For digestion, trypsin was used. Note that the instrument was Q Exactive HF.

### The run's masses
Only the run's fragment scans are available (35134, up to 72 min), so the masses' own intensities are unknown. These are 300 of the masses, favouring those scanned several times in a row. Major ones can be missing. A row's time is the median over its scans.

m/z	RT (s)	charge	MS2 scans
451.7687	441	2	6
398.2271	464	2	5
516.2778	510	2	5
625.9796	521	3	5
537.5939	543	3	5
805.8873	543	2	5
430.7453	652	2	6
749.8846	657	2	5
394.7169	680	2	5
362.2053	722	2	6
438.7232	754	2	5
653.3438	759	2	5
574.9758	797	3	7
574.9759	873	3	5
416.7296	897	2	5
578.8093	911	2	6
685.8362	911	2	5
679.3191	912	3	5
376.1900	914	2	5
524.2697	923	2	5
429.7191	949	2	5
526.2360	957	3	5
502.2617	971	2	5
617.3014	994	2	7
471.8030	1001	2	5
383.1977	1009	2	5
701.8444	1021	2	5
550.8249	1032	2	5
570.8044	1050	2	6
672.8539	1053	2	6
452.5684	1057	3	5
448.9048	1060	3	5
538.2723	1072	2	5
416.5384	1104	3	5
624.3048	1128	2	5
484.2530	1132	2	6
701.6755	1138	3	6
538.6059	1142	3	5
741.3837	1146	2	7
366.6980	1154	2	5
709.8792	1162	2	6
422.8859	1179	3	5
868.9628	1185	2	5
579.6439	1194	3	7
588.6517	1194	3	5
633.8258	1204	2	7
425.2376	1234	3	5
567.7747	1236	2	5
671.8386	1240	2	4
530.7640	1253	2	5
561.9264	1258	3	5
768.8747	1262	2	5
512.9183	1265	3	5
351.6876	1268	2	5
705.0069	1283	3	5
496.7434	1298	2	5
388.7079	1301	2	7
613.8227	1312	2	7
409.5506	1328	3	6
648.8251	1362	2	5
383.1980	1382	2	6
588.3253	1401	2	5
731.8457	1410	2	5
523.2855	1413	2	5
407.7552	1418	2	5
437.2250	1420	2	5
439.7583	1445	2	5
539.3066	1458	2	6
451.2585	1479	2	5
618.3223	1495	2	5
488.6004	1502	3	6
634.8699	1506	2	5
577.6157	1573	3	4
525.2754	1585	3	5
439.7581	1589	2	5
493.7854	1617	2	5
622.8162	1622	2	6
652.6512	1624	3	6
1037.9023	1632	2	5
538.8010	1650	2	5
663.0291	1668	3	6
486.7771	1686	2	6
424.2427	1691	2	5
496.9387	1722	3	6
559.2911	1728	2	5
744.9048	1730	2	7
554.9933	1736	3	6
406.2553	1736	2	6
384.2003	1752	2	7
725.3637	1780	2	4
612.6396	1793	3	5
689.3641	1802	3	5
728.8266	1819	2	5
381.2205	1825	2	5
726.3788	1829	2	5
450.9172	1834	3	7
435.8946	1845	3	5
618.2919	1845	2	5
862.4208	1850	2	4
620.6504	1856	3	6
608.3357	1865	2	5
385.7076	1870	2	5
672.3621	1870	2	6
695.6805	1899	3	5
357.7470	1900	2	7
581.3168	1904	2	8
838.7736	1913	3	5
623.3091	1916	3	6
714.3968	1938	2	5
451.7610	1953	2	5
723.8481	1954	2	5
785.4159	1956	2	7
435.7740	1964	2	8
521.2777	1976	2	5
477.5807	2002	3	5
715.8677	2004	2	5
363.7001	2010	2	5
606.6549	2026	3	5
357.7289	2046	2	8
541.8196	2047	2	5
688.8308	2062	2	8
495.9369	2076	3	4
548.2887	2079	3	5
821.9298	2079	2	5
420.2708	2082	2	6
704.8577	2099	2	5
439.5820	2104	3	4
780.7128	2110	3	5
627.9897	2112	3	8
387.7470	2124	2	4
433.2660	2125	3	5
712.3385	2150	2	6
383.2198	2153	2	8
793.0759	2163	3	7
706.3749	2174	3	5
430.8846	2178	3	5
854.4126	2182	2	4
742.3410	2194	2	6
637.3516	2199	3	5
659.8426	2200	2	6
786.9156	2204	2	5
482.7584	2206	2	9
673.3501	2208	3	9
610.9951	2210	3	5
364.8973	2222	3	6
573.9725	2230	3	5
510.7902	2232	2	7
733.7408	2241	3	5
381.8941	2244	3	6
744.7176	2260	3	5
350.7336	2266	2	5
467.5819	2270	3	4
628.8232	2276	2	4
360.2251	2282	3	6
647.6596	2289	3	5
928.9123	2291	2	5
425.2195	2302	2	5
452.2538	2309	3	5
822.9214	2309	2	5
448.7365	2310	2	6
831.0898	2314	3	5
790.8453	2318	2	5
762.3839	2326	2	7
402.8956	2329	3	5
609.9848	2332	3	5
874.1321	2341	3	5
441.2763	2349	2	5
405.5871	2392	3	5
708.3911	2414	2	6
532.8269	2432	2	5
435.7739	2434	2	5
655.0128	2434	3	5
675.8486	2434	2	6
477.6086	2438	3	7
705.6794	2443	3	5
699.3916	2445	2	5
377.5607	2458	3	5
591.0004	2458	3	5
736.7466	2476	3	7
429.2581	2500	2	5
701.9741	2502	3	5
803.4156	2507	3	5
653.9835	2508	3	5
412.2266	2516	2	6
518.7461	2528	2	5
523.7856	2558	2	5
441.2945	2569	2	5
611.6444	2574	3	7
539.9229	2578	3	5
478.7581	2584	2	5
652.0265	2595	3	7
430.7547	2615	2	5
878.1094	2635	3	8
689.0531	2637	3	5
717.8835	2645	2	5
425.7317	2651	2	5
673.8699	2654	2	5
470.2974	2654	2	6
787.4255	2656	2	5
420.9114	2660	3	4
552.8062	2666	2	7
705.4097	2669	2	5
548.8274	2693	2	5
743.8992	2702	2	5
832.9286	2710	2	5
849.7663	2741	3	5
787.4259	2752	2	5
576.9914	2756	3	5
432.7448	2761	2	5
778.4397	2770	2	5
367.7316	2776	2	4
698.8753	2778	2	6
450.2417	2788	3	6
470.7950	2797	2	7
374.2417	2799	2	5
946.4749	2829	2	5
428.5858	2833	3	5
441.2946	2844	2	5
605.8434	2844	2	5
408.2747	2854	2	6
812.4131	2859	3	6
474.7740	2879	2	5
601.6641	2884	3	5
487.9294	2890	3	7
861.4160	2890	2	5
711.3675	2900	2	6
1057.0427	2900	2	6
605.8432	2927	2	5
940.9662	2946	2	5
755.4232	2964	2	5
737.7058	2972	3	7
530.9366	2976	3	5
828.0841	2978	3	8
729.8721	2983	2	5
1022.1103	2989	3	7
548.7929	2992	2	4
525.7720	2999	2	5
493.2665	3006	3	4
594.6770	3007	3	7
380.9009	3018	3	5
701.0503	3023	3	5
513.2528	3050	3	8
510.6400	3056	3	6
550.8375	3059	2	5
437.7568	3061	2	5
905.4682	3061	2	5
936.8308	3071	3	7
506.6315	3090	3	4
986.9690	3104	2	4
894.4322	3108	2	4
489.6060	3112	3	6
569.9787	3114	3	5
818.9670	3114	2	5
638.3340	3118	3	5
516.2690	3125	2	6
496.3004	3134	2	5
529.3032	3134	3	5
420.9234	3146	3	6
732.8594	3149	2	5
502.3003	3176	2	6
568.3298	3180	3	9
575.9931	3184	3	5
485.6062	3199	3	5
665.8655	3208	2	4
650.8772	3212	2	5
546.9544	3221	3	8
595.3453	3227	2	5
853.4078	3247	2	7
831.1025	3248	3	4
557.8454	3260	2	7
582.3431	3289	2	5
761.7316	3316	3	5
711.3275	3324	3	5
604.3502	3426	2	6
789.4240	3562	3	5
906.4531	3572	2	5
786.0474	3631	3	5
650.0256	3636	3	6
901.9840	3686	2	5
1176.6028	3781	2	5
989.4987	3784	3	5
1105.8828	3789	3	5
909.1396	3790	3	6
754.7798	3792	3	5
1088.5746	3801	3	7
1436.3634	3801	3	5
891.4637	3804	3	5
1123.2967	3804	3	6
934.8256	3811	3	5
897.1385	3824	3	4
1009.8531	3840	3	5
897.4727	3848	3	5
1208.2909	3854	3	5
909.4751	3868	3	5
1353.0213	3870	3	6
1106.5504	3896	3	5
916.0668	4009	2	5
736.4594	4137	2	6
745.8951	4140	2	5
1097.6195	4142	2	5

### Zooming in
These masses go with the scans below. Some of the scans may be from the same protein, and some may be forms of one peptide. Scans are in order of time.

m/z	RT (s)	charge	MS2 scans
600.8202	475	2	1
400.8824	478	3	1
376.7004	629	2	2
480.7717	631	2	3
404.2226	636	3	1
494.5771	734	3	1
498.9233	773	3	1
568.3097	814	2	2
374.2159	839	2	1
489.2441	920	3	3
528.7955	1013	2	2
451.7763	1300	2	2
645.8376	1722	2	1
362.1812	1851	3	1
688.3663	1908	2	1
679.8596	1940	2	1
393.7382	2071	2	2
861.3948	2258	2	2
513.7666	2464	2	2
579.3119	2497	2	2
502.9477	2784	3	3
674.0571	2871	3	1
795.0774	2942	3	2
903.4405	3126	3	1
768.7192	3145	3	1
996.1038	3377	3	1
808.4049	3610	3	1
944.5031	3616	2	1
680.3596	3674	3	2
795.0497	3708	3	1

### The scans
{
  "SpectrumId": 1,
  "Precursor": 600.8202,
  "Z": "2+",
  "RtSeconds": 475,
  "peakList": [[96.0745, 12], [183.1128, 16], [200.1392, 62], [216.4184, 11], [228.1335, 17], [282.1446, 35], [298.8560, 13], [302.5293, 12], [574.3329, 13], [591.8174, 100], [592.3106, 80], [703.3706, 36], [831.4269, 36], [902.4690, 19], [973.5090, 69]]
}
Peak annotations: 591.8174 [p-18^2] | 592.3106 [p-17^2] | 973.5090 [y9] | 200.1392 [a2] | 703.3706 [y6] | 831.4269 [y7] | 282.1446 [b3-17] | 902.4690 [y8] | 228.1335 [b2] | 574.3329 [y5]
Interpretation: QVAAQEAERAK
Confidence: high

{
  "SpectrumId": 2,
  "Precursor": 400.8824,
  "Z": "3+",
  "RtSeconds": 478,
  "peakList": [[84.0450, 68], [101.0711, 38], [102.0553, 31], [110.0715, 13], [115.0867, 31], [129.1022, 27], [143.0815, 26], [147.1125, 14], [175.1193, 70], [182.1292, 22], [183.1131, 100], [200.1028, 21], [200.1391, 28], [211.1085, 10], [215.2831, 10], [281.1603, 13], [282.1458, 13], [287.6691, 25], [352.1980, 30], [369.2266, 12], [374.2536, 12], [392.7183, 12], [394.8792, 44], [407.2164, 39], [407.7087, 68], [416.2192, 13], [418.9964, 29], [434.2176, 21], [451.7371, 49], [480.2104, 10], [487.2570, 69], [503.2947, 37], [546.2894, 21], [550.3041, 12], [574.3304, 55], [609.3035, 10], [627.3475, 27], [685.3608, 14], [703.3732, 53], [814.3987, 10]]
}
Peak annotations: 487.2570 [y9^2] | 84.0450 [immonium E-18] | 407.7087 [y7-17^2] | 574.3304 [y5] | 703.3732 [y6] | 451.7371 [y8^2] | 394.8792 [p-18^3] | 407.2164 [y7-18^2] | 101.0711 [a1] | 503.2947 [y4] | 102.0553 [immonium E] | 115.0867 [internal-AA-28] | 352.1980 [b4-18] | 200.1391 [a2] | 129.1022 [y1-18] | 143.0815 [internal-AA] | 287.6691 [y5^2] | 200.1028 [internal-AQ] | 685.3608 [y6-18] | 147.1125 [y1] | 416.2192 [y7^2] | 281.1603 [b3-18] | 282.1458 [b3-17] | 374.2536 [y3] | 814.3987 [y7-17] | 211.1085 [b2-17] | 609.3035 [b6-18]
Interpretation: QVAAQEAERAK
Confidence: high

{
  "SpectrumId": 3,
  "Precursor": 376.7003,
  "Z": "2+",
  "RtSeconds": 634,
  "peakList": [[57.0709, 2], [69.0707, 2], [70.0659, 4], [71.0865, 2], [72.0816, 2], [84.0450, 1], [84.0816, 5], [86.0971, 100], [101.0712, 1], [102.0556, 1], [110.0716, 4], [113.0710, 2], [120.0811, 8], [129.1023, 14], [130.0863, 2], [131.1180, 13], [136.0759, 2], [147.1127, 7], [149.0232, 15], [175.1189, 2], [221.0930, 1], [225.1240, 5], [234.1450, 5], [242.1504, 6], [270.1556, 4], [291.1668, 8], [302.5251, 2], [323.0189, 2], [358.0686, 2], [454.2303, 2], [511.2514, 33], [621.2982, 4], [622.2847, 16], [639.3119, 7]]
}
Peak annotations: 86.0971 [immonium L/I] | 511.2514 [y5] | 622.2847 [y6-17] | 129.1023 [y1-18] | 291.1668 [y3] | 147.1127 [y1] | 639.3119 [y6] | 242.1504 [b2] | 84.0816 [immonium K-17] | 234.1450 [y2] | 225.1240 [b2-17] | 621.2982 [y6-18] | 454.2303 [y4] | 136.0759 [immonium Y] | 130.0863 [y1-17] | 84.0450 [immonium Q-17] | 221.0930 [internal-GY] | 101.0712 [immonium Q]
Interpretation: IQGYGSK
Confidence: high

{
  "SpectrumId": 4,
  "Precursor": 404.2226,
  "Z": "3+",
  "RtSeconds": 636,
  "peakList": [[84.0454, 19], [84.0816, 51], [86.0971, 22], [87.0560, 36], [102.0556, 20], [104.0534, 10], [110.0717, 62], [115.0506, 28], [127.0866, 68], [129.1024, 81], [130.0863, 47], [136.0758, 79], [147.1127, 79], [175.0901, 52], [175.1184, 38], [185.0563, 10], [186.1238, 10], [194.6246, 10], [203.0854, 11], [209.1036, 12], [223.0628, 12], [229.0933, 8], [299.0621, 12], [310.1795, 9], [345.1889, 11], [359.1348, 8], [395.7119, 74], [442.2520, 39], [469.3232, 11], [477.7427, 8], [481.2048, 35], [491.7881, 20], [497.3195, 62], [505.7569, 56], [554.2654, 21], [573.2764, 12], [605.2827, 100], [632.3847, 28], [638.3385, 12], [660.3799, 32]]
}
Peak annotations: 129.1024 [y1-18] | 147.1127 [y1] | 84.0816 [immonium K-17] | 130.0863 [y1-17] | 442.2520 [y8^2] | 87.0560 [a2] | 115.0506 [b2] | 102.0556 [immonium E] | 491.7881 [y9^2] | 84.0454 [immonium E-18] | 229.0933 [b3]
Interpretation: GGNVTREPGPVK
Confidence: fairly high

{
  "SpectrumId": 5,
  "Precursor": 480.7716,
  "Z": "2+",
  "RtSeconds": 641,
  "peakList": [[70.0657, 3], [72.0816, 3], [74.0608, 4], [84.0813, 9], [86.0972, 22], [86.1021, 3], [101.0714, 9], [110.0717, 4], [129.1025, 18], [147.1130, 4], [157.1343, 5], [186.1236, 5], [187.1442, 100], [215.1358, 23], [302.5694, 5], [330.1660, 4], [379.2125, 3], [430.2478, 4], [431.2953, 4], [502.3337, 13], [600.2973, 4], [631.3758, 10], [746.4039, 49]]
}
Peak annotations: 187.1442 [a2] | 746.4039 [y7] | 215.1358 [b2] | 86.0972 [immonium L/I] | 129.1025 [y1-18] | 502.3337 [y5] | 631.3758 [y6] | 84.0813 [immonium K-17] | 186.1236 [internal-GK] | 74.0608 [a1] | 330.1660 [b3] | 147.1130 [y1] | 430.2478 [y8^2] | 431.2953 [y4] | 72.0816 [immonium V]
Interpretation: TLDEAGKVK
Confidence: high

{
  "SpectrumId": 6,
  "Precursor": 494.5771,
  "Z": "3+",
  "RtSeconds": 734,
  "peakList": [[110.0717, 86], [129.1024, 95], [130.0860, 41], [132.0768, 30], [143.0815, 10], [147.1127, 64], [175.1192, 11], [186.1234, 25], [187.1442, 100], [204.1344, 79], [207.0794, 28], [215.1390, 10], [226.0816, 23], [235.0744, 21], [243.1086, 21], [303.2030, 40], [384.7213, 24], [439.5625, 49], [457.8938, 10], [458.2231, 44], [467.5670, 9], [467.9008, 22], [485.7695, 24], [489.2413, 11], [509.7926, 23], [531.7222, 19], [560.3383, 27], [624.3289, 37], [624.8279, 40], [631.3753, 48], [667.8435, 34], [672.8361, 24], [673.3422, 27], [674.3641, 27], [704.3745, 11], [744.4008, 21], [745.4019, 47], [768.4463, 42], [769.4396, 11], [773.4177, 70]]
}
Peak annotations: 129.1024 [y1-18] | 110.0717 [immonium H] | 204.1344 [y2] | 147.1127 [y1] | 631.3753 [y7] | 130.0860 [y1-17] | 303.2030 [y3] | 624.8279 [y13^2 iso1] | 624.3289 [y13^2] | 667.8435 [y14^2] | 207.0794 [a2] | 560.3383 [y6] | 186.1234 [y2-18] | 384.7213 [y8^2] | 509.7926 [y10^2] | 235.0744 [b2] | 531.7222 [b11-18^2]
Interpretation: M(ox)SGGDHIHAGTVVGK
Confidence: high

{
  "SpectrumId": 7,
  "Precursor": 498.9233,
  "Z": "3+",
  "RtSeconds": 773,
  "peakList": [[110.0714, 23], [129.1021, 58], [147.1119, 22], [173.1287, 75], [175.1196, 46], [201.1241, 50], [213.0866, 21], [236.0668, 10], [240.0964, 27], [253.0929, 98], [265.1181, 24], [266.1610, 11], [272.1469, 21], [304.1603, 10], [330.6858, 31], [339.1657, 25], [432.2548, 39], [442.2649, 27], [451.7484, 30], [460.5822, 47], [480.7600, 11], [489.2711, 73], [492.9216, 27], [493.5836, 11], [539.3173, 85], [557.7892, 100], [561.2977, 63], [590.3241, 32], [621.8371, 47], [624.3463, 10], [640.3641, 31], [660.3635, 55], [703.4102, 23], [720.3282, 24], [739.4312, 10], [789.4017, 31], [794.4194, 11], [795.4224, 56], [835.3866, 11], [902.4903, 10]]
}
Peak annotations: 557.7892 [y9^2] | 253.0929 [b2] | 561.2977 [y4] | 660.3635 [y5] | 621.8371 [y10^2] | 460.5822 [y11^3] | 175.1196 [y1] | 432.2548 [y3] | 330.6858 [y5^2] | 789.4017 [y6] | 451.7484 [y7^2] | 492.9216 [p-18^3] | 110.0714 [immonium H] | 213.0866 [internal-PD] | 272.1469 [y4-18^2] | 835.3866 [b7] | 266.1610 [internal-HK] | 902.4903 [y7] | 304.1603 [y2]
Interpretation: DHKPDLEVEKER
Confidence: high

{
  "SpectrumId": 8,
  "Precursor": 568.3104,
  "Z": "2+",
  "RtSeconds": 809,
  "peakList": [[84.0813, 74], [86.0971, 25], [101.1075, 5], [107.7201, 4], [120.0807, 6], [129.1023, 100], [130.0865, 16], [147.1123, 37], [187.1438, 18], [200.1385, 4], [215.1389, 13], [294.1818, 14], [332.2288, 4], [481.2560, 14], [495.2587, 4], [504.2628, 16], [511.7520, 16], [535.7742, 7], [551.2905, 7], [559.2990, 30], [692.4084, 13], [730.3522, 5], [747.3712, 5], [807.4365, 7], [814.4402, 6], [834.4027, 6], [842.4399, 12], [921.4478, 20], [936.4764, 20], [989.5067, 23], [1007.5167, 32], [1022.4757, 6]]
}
Peak annotations: 129.1023 [y1-18] | 84.0813 [immonium K-17] | 147.1123 [y1] | 1007.5167 [y8] | 559.2990 [p-18^2] | 86.0971 [immonium L/I] | 989.5067 [b8] | 936.4764 [y7] | 504.2628 [y8^2] | 130.0865 [y1-17] | 294.1818 [y2] | 692.4084 [y5] | 842.4399 [b7] | 807.4365 [y6] | 814.4402 [a7] | 120.0807 [immonium F] | 101.1075 [a1] | 495.2587 [b8^2] | 200.1385 [b2]
Interpretation: KAEDRELFK
Confidence: high

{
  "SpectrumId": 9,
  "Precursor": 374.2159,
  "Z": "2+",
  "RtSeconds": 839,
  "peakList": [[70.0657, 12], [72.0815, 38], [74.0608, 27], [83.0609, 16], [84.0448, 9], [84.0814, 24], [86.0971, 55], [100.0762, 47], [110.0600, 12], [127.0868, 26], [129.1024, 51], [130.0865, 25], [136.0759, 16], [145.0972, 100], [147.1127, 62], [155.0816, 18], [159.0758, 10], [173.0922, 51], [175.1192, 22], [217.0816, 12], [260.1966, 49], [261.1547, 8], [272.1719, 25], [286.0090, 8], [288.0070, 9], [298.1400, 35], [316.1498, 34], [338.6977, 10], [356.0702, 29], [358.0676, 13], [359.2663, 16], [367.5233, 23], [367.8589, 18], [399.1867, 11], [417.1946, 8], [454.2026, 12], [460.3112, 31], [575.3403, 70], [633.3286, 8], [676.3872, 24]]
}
Peak annotations: 145.0972 [a2] | 575.3403 [y5] | 147.1127 [y1] | 86.0971 [immonium L/I] | 173.0922 [b2] | 129.1024 [y1-18] | 260.1966 [y2] | 72.0815 [immonium V] | 298.1400 [internal-DTV-18] | 316.1498 [internal-DTV] | 460.3112 [y4] | 74.0608 [immonium T] | 130.0865 [y1-17] | 84.0814 [immonium K-17] | 676.3872 [y6] | 155.0816 [b2-18] | 359.2663 [y3] | 217.0816 [internal-TD] | 338.6977 [y6^2] | 417.1946 [internal-TDTV]
Interpretation: ATDTVIK
Confidence: fairly high

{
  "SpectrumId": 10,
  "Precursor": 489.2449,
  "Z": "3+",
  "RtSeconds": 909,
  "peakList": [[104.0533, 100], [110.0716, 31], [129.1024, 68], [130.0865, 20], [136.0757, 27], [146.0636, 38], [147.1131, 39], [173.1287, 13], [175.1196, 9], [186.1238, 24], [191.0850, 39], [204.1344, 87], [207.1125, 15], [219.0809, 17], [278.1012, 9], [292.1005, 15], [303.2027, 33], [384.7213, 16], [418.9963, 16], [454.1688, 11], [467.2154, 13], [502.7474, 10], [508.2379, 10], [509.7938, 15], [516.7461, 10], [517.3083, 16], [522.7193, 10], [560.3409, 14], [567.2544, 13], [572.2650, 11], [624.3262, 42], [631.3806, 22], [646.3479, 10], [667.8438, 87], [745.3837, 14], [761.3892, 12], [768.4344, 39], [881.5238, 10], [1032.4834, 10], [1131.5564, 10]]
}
Against scan 6, this peptide measures about 16.00 Da lighter. The peaks in common include that scan's y2, y3, y6, y7, y8^2, y10^2, y13^2 and y14^2. Shifted by that mass: scan 6's b2 to 219.0809.
Peak annotations: 104.0533 [immonium M] | 204.1344 [y2] | 667.8438 [y14^2] | 129.1024 [y1-18] | 624.3262 [y13^2] | 191.0850 [a2] | 147.1131 [y1] | 768.4344 [y8] | 303.2027 [y3] | 110.0716 [immonium H] | 186.1238 [y2-18] | 631.3806 [y7] | 130.0865 [y1-17] | 219.0809 [b2] | 384.7213 [y8^2] | 509.7938 [y10^2] | 560.3409 [y6] | 881.5238 [y9]
Interpretation: MSGGDHIHAGTVVGK
Confidence: high

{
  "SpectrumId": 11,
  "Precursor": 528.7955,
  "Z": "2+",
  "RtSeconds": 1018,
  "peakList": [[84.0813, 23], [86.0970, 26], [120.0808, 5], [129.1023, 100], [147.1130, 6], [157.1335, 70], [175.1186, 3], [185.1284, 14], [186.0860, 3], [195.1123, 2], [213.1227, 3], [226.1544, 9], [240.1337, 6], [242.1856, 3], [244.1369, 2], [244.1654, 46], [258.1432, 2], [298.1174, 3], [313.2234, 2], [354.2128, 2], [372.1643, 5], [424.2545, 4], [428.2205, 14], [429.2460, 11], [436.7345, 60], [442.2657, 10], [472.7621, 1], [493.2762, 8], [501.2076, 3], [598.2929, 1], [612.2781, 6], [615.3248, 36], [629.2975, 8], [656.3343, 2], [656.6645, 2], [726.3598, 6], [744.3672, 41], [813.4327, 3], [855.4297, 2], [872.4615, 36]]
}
Peak annotations: 129.1023 [y1-18] | 157.1335 [a2] | 436.7345 [y7^2] | 244.1654 [y2] | 744.3672 [y6] | 872.4615 [y7] | 615.3248 [y5] | 86.0970 [immonium L/I] | 84.0813 [immonium K-17] | 428.2205 [y7-17^2] | 185.1284 [b2] | 429.2460 [y4] | 442.2657 [b4] | 226.1544 [y2-18] | 493.2762 [y8^2] | 240.1337 [internal-KE-18] | 147.1130 [y1] | 726.3598 [y6-18] | 372.1643 [internal-WGQ] | 424.2545 [b4-18] | 242.1856 [internal-IK] | 213.1227 [b4-17^2] | 501.2076 [internal-EWGQ] | 813.4327 [b7] | 186.0860 [internal-GQ] | 855.4297 [y7-17] | 313.2234 [b3] | 258.1432 [internal-KE] | 354.2128 [y3-18] | 598.2929 [y5-17]
Interpretation: AIKEWGQPK
Confidence: high

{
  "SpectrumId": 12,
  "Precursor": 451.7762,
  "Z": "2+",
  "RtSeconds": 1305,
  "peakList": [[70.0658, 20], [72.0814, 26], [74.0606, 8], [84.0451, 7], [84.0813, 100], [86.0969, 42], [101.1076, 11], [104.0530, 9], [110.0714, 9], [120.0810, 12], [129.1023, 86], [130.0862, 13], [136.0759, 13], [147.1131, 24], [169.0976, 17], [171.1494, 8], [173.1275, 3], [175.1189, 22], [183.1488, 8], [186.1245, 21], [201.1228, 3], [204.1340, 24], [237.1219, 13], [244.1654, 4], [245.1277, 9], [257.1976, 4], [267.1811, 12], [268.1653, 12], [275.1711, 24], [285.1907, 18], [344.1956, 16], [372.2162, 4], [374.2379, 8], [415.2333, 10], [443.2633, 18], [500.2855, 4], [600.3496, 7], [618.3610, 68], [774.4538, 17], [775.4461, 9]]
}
Peak annotations: 84.0813 [immonium K-17] | 129.1023 [y1-18] | 618.3610 [y6] | 72.0814 [immonium V] | 275.1711 [y3] | 147.1131 [y1] | 204.1340 [y2] | 186.1245 [b2] | 70.0658 [immonium P] | 443.2633 [p-17^2] | 285.1907 [b3] | 774.4538 [y8] | 169.0976 [b2-17] | 344.1956 [internal-VPF] | 130.0862 [y1-17] | 268.1653 [b3-17] | 120.0810 [immonium F] | 267.1811 [b3-18] | 101.1076 [a1] | 415.2333 [internal-PFVA] | 245.1277 [internal-PF] | 374.2379 [y4] | 257.1976 [a3]
Interpretation: KGVPFVAGK
Confidence: high

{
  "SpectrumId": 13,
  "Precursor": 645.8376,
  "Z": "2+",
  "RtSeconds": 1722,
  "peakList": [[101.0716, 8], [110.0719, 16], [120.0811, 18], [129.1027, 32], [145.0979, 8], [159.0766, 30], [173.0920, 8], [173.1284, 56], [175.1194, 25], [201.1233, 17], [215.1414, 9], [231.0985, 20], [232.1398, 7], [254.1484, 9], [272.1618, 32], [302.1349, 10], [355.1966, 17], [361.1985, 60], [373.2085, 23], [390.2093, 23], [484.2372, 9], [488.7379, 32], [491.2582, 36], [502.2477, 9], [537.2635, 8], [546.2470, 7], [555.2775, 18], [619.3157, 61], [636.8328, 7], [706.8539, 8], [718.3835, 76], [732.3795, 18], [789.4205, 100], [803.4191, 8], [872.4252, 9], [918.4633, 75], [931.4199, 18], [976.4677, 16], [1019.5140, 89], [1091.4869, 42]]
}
Peak annotations: 789.4205 [y8] | 1019.5140 [y10] | 718.3835 [y7] | 918.4633 [y9] | 619.3157 [y6] | 491.2582 [y5] | 272.1618 [b3] | 159.0766 [b2] | 175.1194 [y1] | 373.2085 [b4] | 390.2093 [y4] | 231.0985 [internal-TE] | 555.2775 [b6-18] | 355.1966 [b4-18] | 302.1349 [internal-TEA] | 484.2372 [b5-18] | 254.1484 [b3-18] | 502.2477 [b5] | 101.0716 [immonium Q] | 636.8328 [p-18^2] | 232.1398 [y2]
Interpretation: TGLTEAVQTGTGR
Confidence: high

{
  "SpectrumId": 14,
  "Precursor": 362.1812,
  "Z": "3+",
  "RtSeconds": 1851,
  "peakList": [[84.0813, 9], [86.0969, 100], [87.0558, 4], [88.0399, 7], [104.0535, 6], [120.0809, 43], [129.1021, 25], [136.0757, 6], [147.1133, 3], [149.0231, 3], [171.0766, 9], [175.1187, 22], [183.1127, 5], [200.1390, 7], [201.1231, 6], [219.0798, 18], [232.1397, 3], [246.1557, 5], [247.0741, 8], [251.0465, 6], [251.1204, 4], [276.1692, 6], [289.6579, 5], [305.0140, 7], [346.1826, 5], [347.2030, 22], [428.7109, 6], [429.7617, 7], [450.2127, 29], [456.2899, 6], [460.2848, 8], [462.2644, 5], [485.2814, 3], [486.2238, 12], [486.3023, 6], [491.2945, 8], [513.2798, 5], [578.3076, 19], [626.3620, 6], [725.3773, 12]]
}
Peak annotations: 86.0969 [immonium L/I] | 120.0809 [immonium F] | 450.2127 [y4] | 175.1187 [y1] | 578.3076 [y5] | 219.0798 [internal-SM] | 725.3773 [y6] | 486.2238 [y8^2] | 84.0813 [immonium K-17] | 247.0741 [internal-DM] | 88.0399 [immonium D] | 201.1231 [a2] | 276.1692 [internal-FK] | 104.0535 [immonium M] | 428.7109 [y7^2] | 289.6579 [y5^2]
Interpretation: IDMFKGSMR
Confidence: fairly high

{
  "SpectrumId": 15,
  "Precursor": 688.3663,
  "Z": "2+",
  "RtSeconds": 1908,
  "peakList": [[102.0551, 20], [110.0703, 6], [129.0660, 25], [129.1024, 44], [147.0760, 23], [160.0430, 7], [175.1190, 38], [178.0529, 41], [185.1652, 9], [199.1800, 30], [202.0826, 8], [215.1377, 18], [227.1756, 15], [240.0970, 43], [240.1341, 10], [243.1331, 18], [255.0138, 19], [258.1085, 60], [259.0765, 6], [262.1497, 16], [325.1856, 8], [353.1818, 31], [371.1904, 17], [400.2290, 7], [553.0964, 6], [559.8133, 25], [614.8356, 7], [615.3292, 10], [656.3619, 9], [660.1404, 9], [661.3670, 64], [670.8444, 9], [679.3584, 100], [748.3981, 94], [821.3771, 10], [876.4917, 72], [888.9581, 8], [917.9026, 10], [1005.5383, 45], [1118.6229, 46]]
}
Peak annotations: 679.3584 [p-18^2] | 748.3981 [y6] | 876.4917 [y7] | 661.3670 [y5] | 258.1085 [b2] | 1118.6229 [y9] | 1005.5383 [y8] | 240.0970 [b2-18] | 175.1190 [y1] | 353.1818 [b3-18] | 559.8133 [y9^2] | 102.0551 [a1] | 215.1377 [internal-LE-28] | 243.1331 [internal-LE] | 371.1904 [b3] | 615.3292 [y10-17^2] | 614.8356 [y10-18^2]
Interpretation: EQLEKSPFLER
Confidence: high

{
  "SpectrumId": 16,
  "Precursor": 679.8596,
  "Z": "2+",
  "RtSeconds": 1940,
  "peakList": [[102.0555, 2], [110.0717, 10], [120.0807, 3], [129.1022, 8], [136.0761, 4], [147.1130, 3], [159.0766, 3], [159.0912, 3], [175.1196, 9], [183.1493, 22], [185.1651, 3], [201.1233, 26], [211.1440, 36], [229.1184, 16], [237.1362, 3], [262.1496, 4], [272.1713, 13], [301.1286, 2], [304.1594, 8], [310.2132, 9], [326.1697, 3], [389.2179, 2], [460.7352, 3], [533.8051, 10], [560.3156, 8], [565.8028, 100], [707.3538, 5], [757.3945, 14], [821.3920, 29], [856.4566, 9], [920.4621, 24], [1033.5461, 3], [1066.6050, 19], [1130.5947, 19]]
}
Peak annotations: 565.8028 [y10^2] | 211.1440 [internal-PL] | 821.3920 [y7] | 201.1233 [a2] | 920.4621 [y8] | 183.1493 [internal-PL-28] | 1066.6050 [y10-64] | 1130.5947 [y10] | 229.1184 [b2] | 757.3945 [y7-64] | 533.8051 [y10-64^2] | 310.2132 [internal-PLV] | 175.1196 [y1] | 560.3156 [y5] | 707.3538 [y6] | 262.1496 [y2] | 460.7352 [y8^2] | 1033.5461 [y9] | 326.1697 [b3] | 102.0555 [immonium E]
Interpretation: VEPLVNM(ox)GQISR
Confidence: high

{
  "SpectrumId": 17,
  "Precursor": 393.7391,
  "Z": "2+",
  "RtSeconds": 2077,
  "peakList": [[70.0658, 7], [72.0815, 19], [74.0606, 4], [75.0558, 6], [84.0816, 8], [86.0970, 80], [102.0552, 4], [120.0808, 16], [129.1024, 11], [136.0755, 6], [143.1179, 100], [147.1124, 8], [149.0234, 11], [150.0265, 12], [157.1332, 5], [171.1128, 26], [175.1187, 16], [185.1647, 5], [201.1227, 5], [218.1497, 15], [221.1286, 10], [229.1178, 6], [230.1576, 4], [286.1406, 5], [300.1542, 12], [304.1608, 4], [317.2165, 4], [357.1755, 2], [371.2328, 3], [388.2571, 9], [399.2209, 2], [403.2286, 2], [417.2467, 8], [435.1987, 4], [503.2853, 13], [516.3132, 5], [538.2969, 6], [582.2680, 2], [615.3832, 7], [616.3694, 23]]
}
Peak annotations: 143.1179 [a2] | 86.0970 [immonium L/I] | 171.1128 [b2] | 616.3694 [y6] | 72.0815 [immonium V] | 218.1497 [y2] | 503.2853 [y5] | 300.1542 [internal-IDA] | 129.1024 [y1-18] | 388.2571 [y4] | 147.1124 [y1] | 84.0816 [immonium K-17] | 229.1178 [internal-ID] | 201.1227 [y2-17] | 286.1406 [internal-DAV] | 317.2165 [y3] | 371.2328 [y4-17] | 399.2209 [b4] | 357.1755 [internal-DAVA]
Interpretation: GIIDAVAK
Confidence: fairly high

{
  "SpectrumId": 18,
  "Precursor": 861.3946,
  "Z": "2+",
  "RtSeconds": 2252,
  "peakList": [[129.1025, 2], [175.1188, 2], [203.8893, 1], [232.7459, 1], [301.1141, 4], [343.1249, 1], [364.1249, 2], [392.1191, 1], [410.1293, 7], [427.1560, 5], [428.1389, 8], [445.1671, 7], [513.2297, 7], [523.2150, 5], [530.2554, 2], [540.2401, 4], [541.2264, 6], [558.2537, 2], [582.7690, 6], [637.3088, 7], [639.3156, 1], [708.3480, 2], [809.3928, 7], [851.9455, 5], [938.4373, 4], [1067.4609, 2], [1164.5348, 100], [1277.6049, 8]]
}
Peak annotations: 1164.5348 [y10] | 1277.6049 [y11] | 428.1389 [b5-17] | 809.3928 [y7] | 637.3088 [y5] | 445.1671 [b5] | 582.7690 [y10^2] | 541.2264 [b6-17] | 427.1560 [b5-18] | 938.4373 [y8] | 540.2401 [b6-18] | 301.1141 [internal-NGE] | 530.2554 [a6] | 1067.4609 [b11-18] | 558.2537 [b6] | 708.3480 [y6] | 175.1188 [y1] | 639.3156 [y11^2]
Interpretation: GSNGELPEETAPAYMR
Confidence: fairly high

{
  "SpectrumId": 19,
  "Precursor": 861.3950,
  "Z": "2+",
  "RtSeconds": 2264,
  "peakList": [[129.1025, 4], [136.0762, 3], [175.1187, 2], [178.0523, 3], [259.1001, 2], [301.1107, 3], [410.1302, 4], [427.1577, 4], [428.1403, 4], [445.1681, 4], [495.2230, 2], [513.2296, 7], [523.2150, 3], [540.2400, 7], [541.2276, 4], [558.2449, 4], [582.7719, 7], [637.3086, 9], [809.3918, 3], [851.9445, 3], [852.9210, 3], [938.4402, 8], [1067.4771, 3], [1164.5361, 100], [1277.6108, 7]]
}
Same precursor as scan 18 and at about the same time. The peaks in common include that scan's b6, y1, y5, y7, y8, y10, y10^2 and y11.
Peak annotations: 1164.5361 [y10] | 637.3086 [y5] | 938.4402 [y8] | 540.2400 [b6-18] | 1277.6108 [y11] | 582.7719 [y10^2] | 445.1681 [b5] | 427.1577 [b5-18] | 428.1403 [b5-17] | 558.2449 [b6] | 541.2276 [b6-17] | 809.3918 [y7] | 301.1107 [internal-NGE] | 1067.4771 [y9] | 136.0762 [immonium Y] | 259.1001 [b3] | 175.1187 [y1]
Interpretation: GSNGELPEETAPAYMR
Confidence: high

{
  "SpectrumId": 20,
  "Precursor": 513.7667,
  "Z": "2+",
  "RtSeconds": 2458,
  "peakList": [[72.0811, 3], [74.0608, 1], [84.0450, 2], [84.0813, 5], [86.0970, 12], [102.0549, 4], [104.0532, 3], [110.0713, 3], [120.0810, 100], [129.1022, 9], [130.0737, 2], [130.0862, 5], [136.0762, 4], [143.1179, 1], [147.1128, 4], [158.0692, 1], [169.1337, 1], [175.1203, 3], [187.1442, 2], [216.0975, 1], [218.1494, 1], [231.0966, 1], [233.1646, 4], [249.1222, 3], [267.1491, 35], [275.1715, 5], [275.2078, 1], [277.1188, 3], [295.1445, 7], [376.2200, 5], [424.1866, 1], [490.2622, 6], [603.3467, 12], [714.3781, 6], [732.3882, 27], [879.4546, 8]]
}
Peak annotations: 120.0810 [immonium F] | 267.1491 [a2] | 732.3882 [y7] | 603.3467 [y6] | 86.0970 [immonium L/I] | 129.1022 [y1-18] | 879.4546 [y8] | 295.1445 [b2] | 490.2622 [y5] | 714.3781 [y7-18] | 376.2200 [y4] | 275.1715 [y3] | 130.0862 [y1-17] | 84.0813 [immonium K-17] | 147.1128 [y1] | 102.0549 [immonium E] | 277.1188 [internal-FE] | 249.1222 [internal-FE-28] | 84.0450 [immonium E-18] | 424.1866 [b3] | 216.0975 [internal-NT] | 74.0608 [immonium T] | 218.1494 [y2]
Interpretation: FFELNTGAK
Confidence: high

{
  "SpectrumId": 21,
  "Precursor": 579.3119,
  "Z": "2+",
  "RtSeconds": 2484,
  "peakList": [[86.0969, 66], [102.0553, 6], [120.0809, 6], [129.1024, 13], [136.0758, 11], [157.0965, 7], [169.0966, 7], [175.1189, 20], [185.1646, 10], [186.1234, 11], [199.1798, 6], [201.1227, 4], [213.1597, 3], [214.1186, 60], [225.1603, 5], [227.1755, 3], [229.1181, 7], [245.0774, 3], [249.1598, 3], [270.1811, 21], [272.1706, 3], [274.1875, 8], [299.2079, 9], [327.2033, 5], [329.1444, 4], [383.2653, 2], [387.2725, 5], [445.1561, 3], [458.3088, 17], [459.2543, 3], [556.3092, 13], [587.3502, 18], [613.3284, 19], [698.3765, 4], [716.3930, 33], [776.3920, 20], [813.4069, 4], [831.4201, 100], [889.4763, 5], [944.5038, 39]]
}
Peak annotations: no ion series assigned
Interpretation: not identified

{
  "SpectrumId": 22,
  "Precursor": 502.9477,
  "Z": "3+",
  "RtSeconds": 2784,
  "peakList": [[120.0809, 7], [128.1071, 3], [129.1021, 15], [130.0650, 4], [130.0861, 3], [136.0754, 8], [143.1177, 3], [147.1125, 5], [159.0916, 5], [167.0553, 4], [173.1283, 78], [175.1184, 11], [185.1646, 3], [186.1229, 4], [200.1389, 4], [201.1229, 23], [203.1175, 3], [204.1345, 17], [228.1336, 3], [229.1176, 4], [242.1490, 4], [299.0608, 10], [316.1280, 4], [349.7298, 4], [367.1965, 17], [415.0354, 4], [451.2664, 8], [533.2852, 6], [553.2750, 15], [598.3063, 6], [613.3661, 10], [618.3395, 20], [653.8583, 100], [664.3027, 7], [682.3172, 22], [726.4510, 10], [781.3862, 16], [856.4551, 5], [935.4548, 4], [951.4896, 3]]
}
Peak annotations: 682.3172 [y5] | 204.1345 [y2] | 367.1965 [y3] | 781.3862 [y6] | 553.2750 [y4] | 129.1021 [y1-18] | 613.3661 [b6] | 726.4510 [b7] | 136.0754 [immonium Y] | 664.3027 [y5-18] | 147.1125 [y1] | 159.0916 [immonium W] | 186.1229 [y2-18] | 130.0861 [y1-17] | 951.4896 [y8]
Interpretation: VKNITGLVEWYGK
Confidence: high

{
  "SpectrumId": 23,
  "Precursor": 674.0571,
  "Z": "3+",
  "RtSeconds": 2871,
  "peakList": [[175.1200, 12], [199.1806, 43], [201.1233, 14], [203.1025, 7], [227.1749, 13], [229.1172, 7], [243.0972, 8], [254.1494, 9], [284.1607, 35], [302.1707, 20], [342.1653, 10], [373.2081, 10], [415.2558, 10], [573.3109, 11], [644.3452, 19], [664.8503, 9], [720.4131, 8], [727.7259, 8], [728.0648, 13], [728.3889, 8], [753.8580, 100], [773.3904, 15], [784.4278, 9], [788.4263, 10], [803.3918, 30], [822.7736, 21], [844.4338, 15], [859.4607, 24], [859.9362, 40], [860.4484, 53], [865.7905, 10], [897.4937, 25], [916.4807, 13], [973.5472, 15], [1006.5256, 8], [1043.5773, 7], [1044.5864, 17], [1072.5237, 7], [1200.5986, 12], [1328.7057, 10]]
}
Peak annotations: 199.1806 [a2] | 897.4937 [y17^2] | 644.3452 [y6] | 773.3904 [y7] | 844.4338 [y8] | 227.1749 [b2] | 175.1200 [y1] | 1200.5986 [y11] | 573.3109 [y5] | 1328.7057 [y12] | 254.1494 [internal-GPV] | 664.8503 [y12^2] | 1072.5237 [y10]
Interpretation: LIGPVLVKQDLAEANANVR
Confidence: high

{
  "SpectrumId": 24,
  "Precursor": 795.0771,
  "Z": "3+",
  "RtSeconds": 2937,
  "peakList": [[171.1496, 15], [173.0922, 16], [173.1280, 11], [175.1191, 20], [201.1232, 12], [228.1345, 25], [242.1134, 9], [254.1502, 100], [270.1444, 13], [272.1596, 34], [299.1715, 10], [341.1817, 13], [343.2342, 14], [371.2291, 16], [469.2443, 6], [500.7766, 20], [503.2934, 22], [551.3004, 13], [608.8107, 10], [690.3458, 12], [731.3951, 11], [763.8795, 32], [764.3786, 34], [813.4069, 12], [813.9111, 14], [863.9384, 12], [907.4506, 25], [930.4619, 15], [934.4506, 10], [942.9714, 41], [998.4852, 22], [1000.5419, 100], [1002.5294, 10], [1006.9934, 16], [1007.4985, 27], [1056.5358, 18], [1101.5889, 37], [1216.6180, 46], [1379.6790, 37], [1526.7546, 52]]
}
Peak annotations: 1000.5419 [y9] | 254.1502 [b3-18] | 1526.7546 [y13] | 1216.6180 [y11] | 942.9714 [y17^2] | 1379.6790 [y12] | 1101.5889 [y10] | 764.3786 [y13^2 iso1] | 272.1596 [b3] | 763.8795 [y13^2] | 1007.4985 [y18^2 iso1] | 907.4506 [y16^2] | 228.1345 [internal-VQ] | 998.4852 [y18-17^2] | 503.2934 [y4] | 500.7766 [y9^2] | 175.1191 [y1] | 1056.5358 [y19^2] | 1006.9934 [y18^2] | 173.0922 [b2] | 371.2291 [b4] | 813.9111 [y14^2 iso1] | 343.2342 [a4] | 270.1444 [internal-TPA] | 551.3004 [y10^2] | 201.1232 [internal-TV] | 813.4069 [y14^2] | 690.3458 [y12^2] | 863.9384 [y15^2] | 173.1280 [internal-TV-28] | 934.4506 [y17-17^2] | 608.8107 [y11^2] | 299.1715 [internal-VQA]
Interpretation: ATVVQASTVFYDTPATLDKAER
Confidence: high

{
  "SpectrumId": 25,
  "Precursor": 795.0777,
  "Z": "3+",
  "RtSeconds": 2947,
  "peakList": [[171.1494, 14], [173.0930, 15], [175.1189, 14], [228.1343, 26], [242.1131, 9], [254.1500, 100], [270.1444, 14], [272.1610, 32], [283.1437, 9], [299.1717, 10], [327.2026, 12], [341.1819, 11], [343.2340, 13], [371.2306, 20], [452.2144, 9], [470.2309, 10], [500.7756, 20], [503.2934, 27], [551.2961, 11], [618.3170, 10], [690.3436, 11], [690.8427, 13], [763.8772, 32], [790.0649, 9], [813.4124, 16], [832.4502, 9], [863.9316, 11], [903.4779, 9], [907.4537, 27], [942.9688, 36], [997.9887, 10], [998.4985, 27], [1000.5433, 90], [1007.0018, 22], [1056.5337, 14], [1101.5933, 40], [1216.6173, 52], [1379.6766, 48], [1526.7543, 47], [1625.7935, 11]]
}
The same precursor as scan 24 and at about the same time. The peaks in common include scan 24's y13, y13^2, y14^2, y15^2, y16^2, y17^2, y18^2 and y19^2.
Peak annotations: 254.1500 [b3-18] | 1000.5433 [y9] | 1216.6173 [y11] | 1379.6766 [y12] | 1526.7543 [y13] | 1101.5933 [y10] | 942.9688 [y17^2] | 763.8772 [y13^2] | 272.1610 [b3] | 503.2934 [y4] | 998.4985 [y18-17^2] | 907.4537 [y16^2] | 228.1343 [internal-VQ] | 1007.0018 [y18^2] | 371.2306 [b4] | 500.7756 [y9^2] | 813.4124 [y14^2] | 173.0930 [b2] | 270.1444 [internal-TPA] | 175.1189 [y1] | 1056.5337 [y19^2] | 690.8427 [y12^2 iso1] | 343.2340 [a4] | 327.2026 [internal-VVQ] | 551.2961 [y10^2] | 690.3436 [y12^2] | 863.9316 [y15^2] | 618.3170 [y5] | 299.1717 [internal-VQA] | 997.9887 [y18-18^2] | 832.4502 [y7] | 903.4779 [y8]
Interpretation: ATVVQASTVFYDTPATLDKAER
Confidence: high

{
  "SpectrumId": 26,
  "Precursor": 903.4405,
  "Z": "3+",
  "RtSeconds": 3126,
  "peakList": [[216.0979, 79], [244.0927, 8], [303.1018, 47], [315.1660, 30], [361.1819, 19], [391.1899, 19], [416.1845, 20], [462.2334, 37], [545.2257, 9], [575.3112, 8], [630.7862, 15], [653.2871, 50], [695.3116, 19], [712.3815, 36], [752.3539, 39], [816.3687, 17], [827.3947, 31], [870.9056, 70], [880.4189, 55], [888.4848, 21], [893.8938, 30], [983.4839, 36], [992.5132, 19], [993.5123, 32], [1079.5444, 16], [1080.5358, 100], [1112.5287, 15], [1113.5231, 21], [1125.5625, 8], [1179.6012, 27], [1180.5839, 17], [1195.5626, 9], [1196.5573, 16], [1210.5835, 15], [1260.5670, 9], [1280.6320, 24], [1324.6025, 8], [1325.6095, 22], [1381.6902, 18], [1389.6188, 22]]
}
Peak annotations: 1080.5358 [y9] | 216.0979 [b2] | 653.2871 [y5] | 752.3539 [y6] | 462.2334 [b4] | 827.3947 [b7] | 315.1660 [b3] | 1179.6012 [y10] | 1280.6320 [y11] | 361.1819 [y3] | 1381.6902 [y12] | 244.0927 [internal-QD]
Interpretation: SQVFTTYQDQQTTVTINVYEGER selected as M+1
Confidence: fairly high

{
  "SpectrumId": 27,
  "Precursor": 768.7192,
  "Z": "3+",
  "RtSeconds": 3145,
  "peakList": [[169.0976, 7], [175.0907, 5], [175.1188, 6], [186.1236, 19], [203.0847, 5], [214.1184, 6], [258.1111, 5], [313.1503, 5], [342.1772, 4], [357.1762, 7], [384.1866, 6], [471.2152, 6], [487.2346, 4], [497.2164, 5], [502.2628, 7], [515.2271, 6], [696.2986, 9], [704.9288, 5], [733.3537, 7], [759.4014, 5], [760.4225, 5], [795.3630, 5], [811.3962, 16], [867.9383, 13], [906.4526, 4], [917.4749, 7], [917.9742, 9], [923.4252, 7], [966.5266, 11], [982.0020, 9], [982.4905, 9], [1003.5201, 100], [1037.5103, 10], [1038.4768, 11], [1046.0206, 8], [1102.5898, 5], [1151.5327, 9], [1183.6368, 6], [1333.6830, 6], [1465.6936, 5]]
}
Peak annotations: 186.1236 [a2] | 811.3962 [y15^2] | 867.9383 [y16^2] | 1037.5103 [y19-17^2] | 917.9742 [y17^2 iso1] | 982.0020 [y18^2] | 1151.5327 [y10] | 696.2986 [y6] | 1046.0206 [y19^2] | 917.4749 [y17^2] | 357.1762 [internal-VQE] | 733.3537 [y13^2] | 923.4252 [y8] | 214.1184 [b2] | 175.1188 [y1] | 471.2152 [b4] | 1465.6936 [y13] | 795.3630 [y7] | 342.1772 [b3]
Interpretation: NVQEVLGVGEKLDQVSEMSSR
Confidence: high

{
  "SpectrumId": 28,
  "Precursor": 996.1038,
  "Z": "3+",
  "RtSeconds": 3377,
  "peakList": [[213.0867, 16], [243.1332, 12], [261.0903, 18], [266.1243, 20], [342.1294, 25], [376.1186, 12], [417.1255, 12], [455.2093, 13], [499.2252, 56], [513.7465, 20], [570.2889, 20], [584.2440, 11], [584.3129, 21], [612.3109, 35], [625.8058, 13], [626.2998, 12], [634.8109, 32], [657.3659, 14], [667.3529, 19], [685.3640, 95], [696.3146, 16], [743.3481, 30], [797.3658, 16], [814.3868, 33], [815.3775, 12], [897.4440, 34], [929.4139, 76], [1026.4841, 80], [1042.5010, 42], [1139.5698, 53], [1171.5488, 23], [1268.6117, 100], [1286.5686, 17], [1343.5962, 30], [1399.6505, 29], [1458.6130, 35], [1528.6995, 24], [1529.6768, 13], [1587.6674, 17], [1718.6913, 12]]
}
Peak annotations: 1268.6117 [b11] | 929.4139 [y9] | 499.2252 [y5] | 1042.5010 [y10] | 1458.6130 [y14] | 612.3109 [y6] | 814.3868 [y8] | 634.8109 [b11^2] | 743.3481 [y7] | 1343.5962 [y13] | 1399.6505 [b12] | 342.1294 [internal-PDE] | 1528.6995 [b13] | 1171.5488 [y11] | 266.1243 [internal-HQ] | 261.0903 [internal-ME] | 1587.6674 [y15] | 1286.5686 [y12] | 213.0867 [internal-PD] | 797.3658 [y8-17] | 625.8058 [b11-18^2] | 417.1255 [internal-EDGD] | 376.1186 [internal-DME] | 243.1332 [internal-EL] | 626.2998 [b11-17^2] | 1718.6913 [y16]
Interpretation: LRAEQTPDELDMEDGDEIDAMLHQTGG
Confidence: fairly high

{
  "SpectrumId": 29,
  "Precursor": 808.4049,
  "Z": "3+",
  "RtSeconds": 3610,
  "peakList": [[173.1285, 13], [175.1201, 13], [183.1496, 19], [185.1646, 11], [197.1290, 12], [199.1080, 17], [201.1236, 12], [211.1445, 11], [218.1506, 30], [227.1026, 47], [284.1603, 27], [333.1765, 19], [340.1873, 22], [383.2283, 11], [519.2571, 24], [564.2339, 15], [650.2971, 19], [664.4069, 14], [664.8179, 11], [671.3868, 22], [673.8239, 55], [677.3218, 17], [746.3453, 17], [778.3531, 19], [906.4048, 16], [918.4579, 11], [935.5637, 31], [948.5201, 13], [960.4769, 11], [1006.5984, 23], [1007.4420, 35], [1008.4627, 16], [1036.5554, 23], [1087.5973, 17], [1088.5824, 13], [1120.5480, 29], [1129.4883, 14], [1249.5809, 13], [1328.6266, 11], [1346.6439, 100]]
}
Peak annotations: 1346.6439 [y11] | 673.8239 [y11^2] | 227.1026 [internal-PE] | 1007.4420 [y8] | 218.1506 [y2] | 1120.5480 [y9] | 519.2571 [y4] | 340.1873 [internal-PEL] | 650.2971 [y5] | 333.1765 [y3] | 778.3531 [y6] | 199.1080 [internal-PE-28] | 677.3218 [b6] | 746.3453 [b7-18] | 906.4048 [y7] | 564.2339 [b5] | 1249.5809 [y10] | 201.1236 [y2-17] | 197.1290 [internal-VP] | 664.8179 [y11-18^2] | 960.4769 [b9-18] | 1328.6266 [y11-18]
Interpretation: GSQQYISLTVPELTQQMWDAK
Confidence: high

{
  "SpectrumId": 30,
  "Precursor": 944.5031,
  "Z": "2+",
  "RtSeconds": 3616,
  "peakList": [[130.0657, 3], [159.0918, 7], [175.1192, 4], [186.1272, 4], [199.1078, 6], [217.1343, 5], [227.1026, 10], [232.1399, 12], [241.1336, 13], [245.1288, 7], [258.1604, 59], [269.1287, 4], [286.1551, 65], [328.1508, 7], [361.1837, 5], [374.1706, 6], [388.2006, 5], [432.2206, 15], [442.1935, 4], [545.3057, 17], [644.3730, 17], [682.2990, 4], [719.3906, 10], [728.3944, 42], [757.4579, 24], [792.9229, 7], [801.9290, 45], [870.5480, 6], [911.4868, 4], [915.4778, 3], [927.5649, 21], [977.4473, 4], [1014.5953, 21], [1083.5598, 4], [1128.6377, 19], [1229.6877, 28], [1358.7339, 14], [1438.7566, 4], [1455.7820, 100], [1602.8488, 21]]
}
Peak annotations: no ion series assigned
Interpretation: no peptide assigned

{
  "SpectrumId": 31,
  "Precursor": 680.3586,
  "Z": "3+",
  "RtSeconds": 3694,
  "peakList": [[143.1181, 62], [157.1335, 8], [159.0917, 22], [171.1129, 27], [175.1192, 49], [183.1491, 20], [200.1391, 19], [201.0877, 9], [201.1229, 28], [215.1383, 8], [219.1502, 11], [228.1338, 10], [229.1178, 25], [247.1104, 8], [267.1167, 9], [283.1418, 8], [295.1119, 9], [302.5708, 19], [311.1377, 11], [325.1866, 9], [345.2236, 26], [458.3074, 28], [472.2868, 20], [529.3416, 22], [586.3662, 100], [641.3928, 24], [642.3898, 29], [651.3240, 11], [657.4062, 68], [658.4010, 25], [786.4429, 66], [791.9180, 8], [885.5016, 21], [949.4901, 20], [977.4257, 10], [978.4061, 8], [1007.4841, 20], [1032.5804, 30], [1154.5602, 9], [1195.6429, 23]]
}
Peak annotations: 586.3662 [y6] | 657.4062 [y7] | 786.4429 [y8] | 143.1181 [a2] | 175.1192 [y1] | 1032.5804 [y10] | 201.1229 [internal-ID-28] | 458.3074 [y4] | 171.1129 [b2] | 345.2236 [y3] | 229.1178 [internal-ID] | 1195.6429 [y11] | 529.3416 [y5] | 885.5016 [y9] | 1007.4841 [b9] | 311.1377 [internal-YF] | 1154.5602 [b10] | 201.0877 [internal-EA] | 283.1418 [internal-YF-28]
Interpretation: GIDDMALKYFVEAGAIAVR
Confidence: high

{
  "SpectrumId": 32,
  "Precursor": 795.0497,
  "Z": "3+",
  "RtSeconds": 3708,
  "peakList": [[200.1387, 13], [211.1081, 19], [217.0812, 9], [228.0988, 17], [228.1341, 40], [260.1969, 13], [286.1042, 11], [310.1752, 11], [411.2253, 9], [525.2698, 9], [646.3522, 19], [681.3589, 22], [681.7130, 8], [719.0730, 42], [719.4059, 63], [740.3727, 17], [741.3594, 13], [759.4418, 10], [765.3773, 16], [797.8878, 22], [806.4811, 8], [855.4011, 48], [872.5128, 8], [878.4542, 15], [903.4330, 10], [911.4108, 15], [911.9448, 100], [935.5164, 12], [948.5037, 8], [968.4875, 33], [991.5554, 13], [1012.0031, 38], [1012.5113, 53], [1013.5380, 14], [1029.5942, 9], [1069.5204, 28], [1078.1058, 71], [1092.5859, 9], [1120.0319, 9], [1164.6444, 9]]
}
Peak annotations: 911.9448 [y16^2] | 1012.5113 [y18^2 iso1] | 855.4011 [y15^2] | 1012.0031 [y18^2] | 968.4875 [y17^2] | 1069.5204 [y19^2] | 797.8878 [y14^2] | 681.3589 [y6] | 740.3727 [y13^2] | 228.0988 [b3-18] | 911.4108 [y8] | 310.1752 [y2] | 903.4330 [y16-17^2] | 217.0812 [internal-TD] | 411.2253 [y3] | 525.2698 [y4] | 1120.0319 [y20^2]
Interpretation: GSTDSILDDLERAVDDGVNTYK
Confidence: high

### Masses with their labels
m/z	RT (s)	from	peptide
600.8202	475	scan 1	QVAAQEAERAK
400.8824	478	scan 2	QVAAQEAERAK
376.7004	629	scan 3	IQGYGSK
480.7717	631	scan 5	TLDEAGKVK
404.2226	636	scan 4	GGNVTREPGPVK
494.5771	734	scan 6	M(ox)SGGDHIHAGTVVGK
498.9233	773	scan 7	DHKPDLEVEKER
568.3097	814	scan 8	KAEDRELFK
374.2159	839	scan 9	ATDTVIK
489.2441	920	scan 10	MSGGDHIHAGTVVGK
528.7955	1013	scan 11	AIKEWGQPK
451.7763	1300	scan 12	KGVPFVAGK
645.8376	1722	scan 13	TGLTEAVQTGTGR
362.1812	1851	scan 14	IDMFKGSMR
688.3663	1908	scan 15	EQLEKSPFLER
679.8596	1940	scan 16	VEPLVNM(ox)GQISR
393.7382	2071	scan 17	GIIDAVAK
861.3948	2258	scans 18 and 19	GSNGELPEETAPAYMR
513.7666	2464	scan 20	FFELNTGAK
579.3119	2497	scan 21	no label
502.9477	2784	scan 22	VKNITGLVEWYGK
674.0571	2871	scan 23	LIGPVLVKQDLAEANANVR
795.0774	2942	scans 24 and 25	ATVVQASTVFYDTPATLDKAER
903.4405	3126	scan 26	SQVFTTYQDQQTTVTINVYEGER selected as M+1
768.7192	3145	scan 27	NVQEVLGVGEKLDQVSEMSSR
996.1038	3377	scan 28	LRAEQTPDELDMEDGDEIDAMLHQTGG
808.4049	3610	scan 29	GSQQYISLTVPELTQQMWDAK
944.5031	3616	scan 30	no label
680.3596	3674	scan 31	GIDDMALKYFVEAGAIAVR
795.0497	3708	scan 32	GSTDSILDDLERAVDDGVNTYK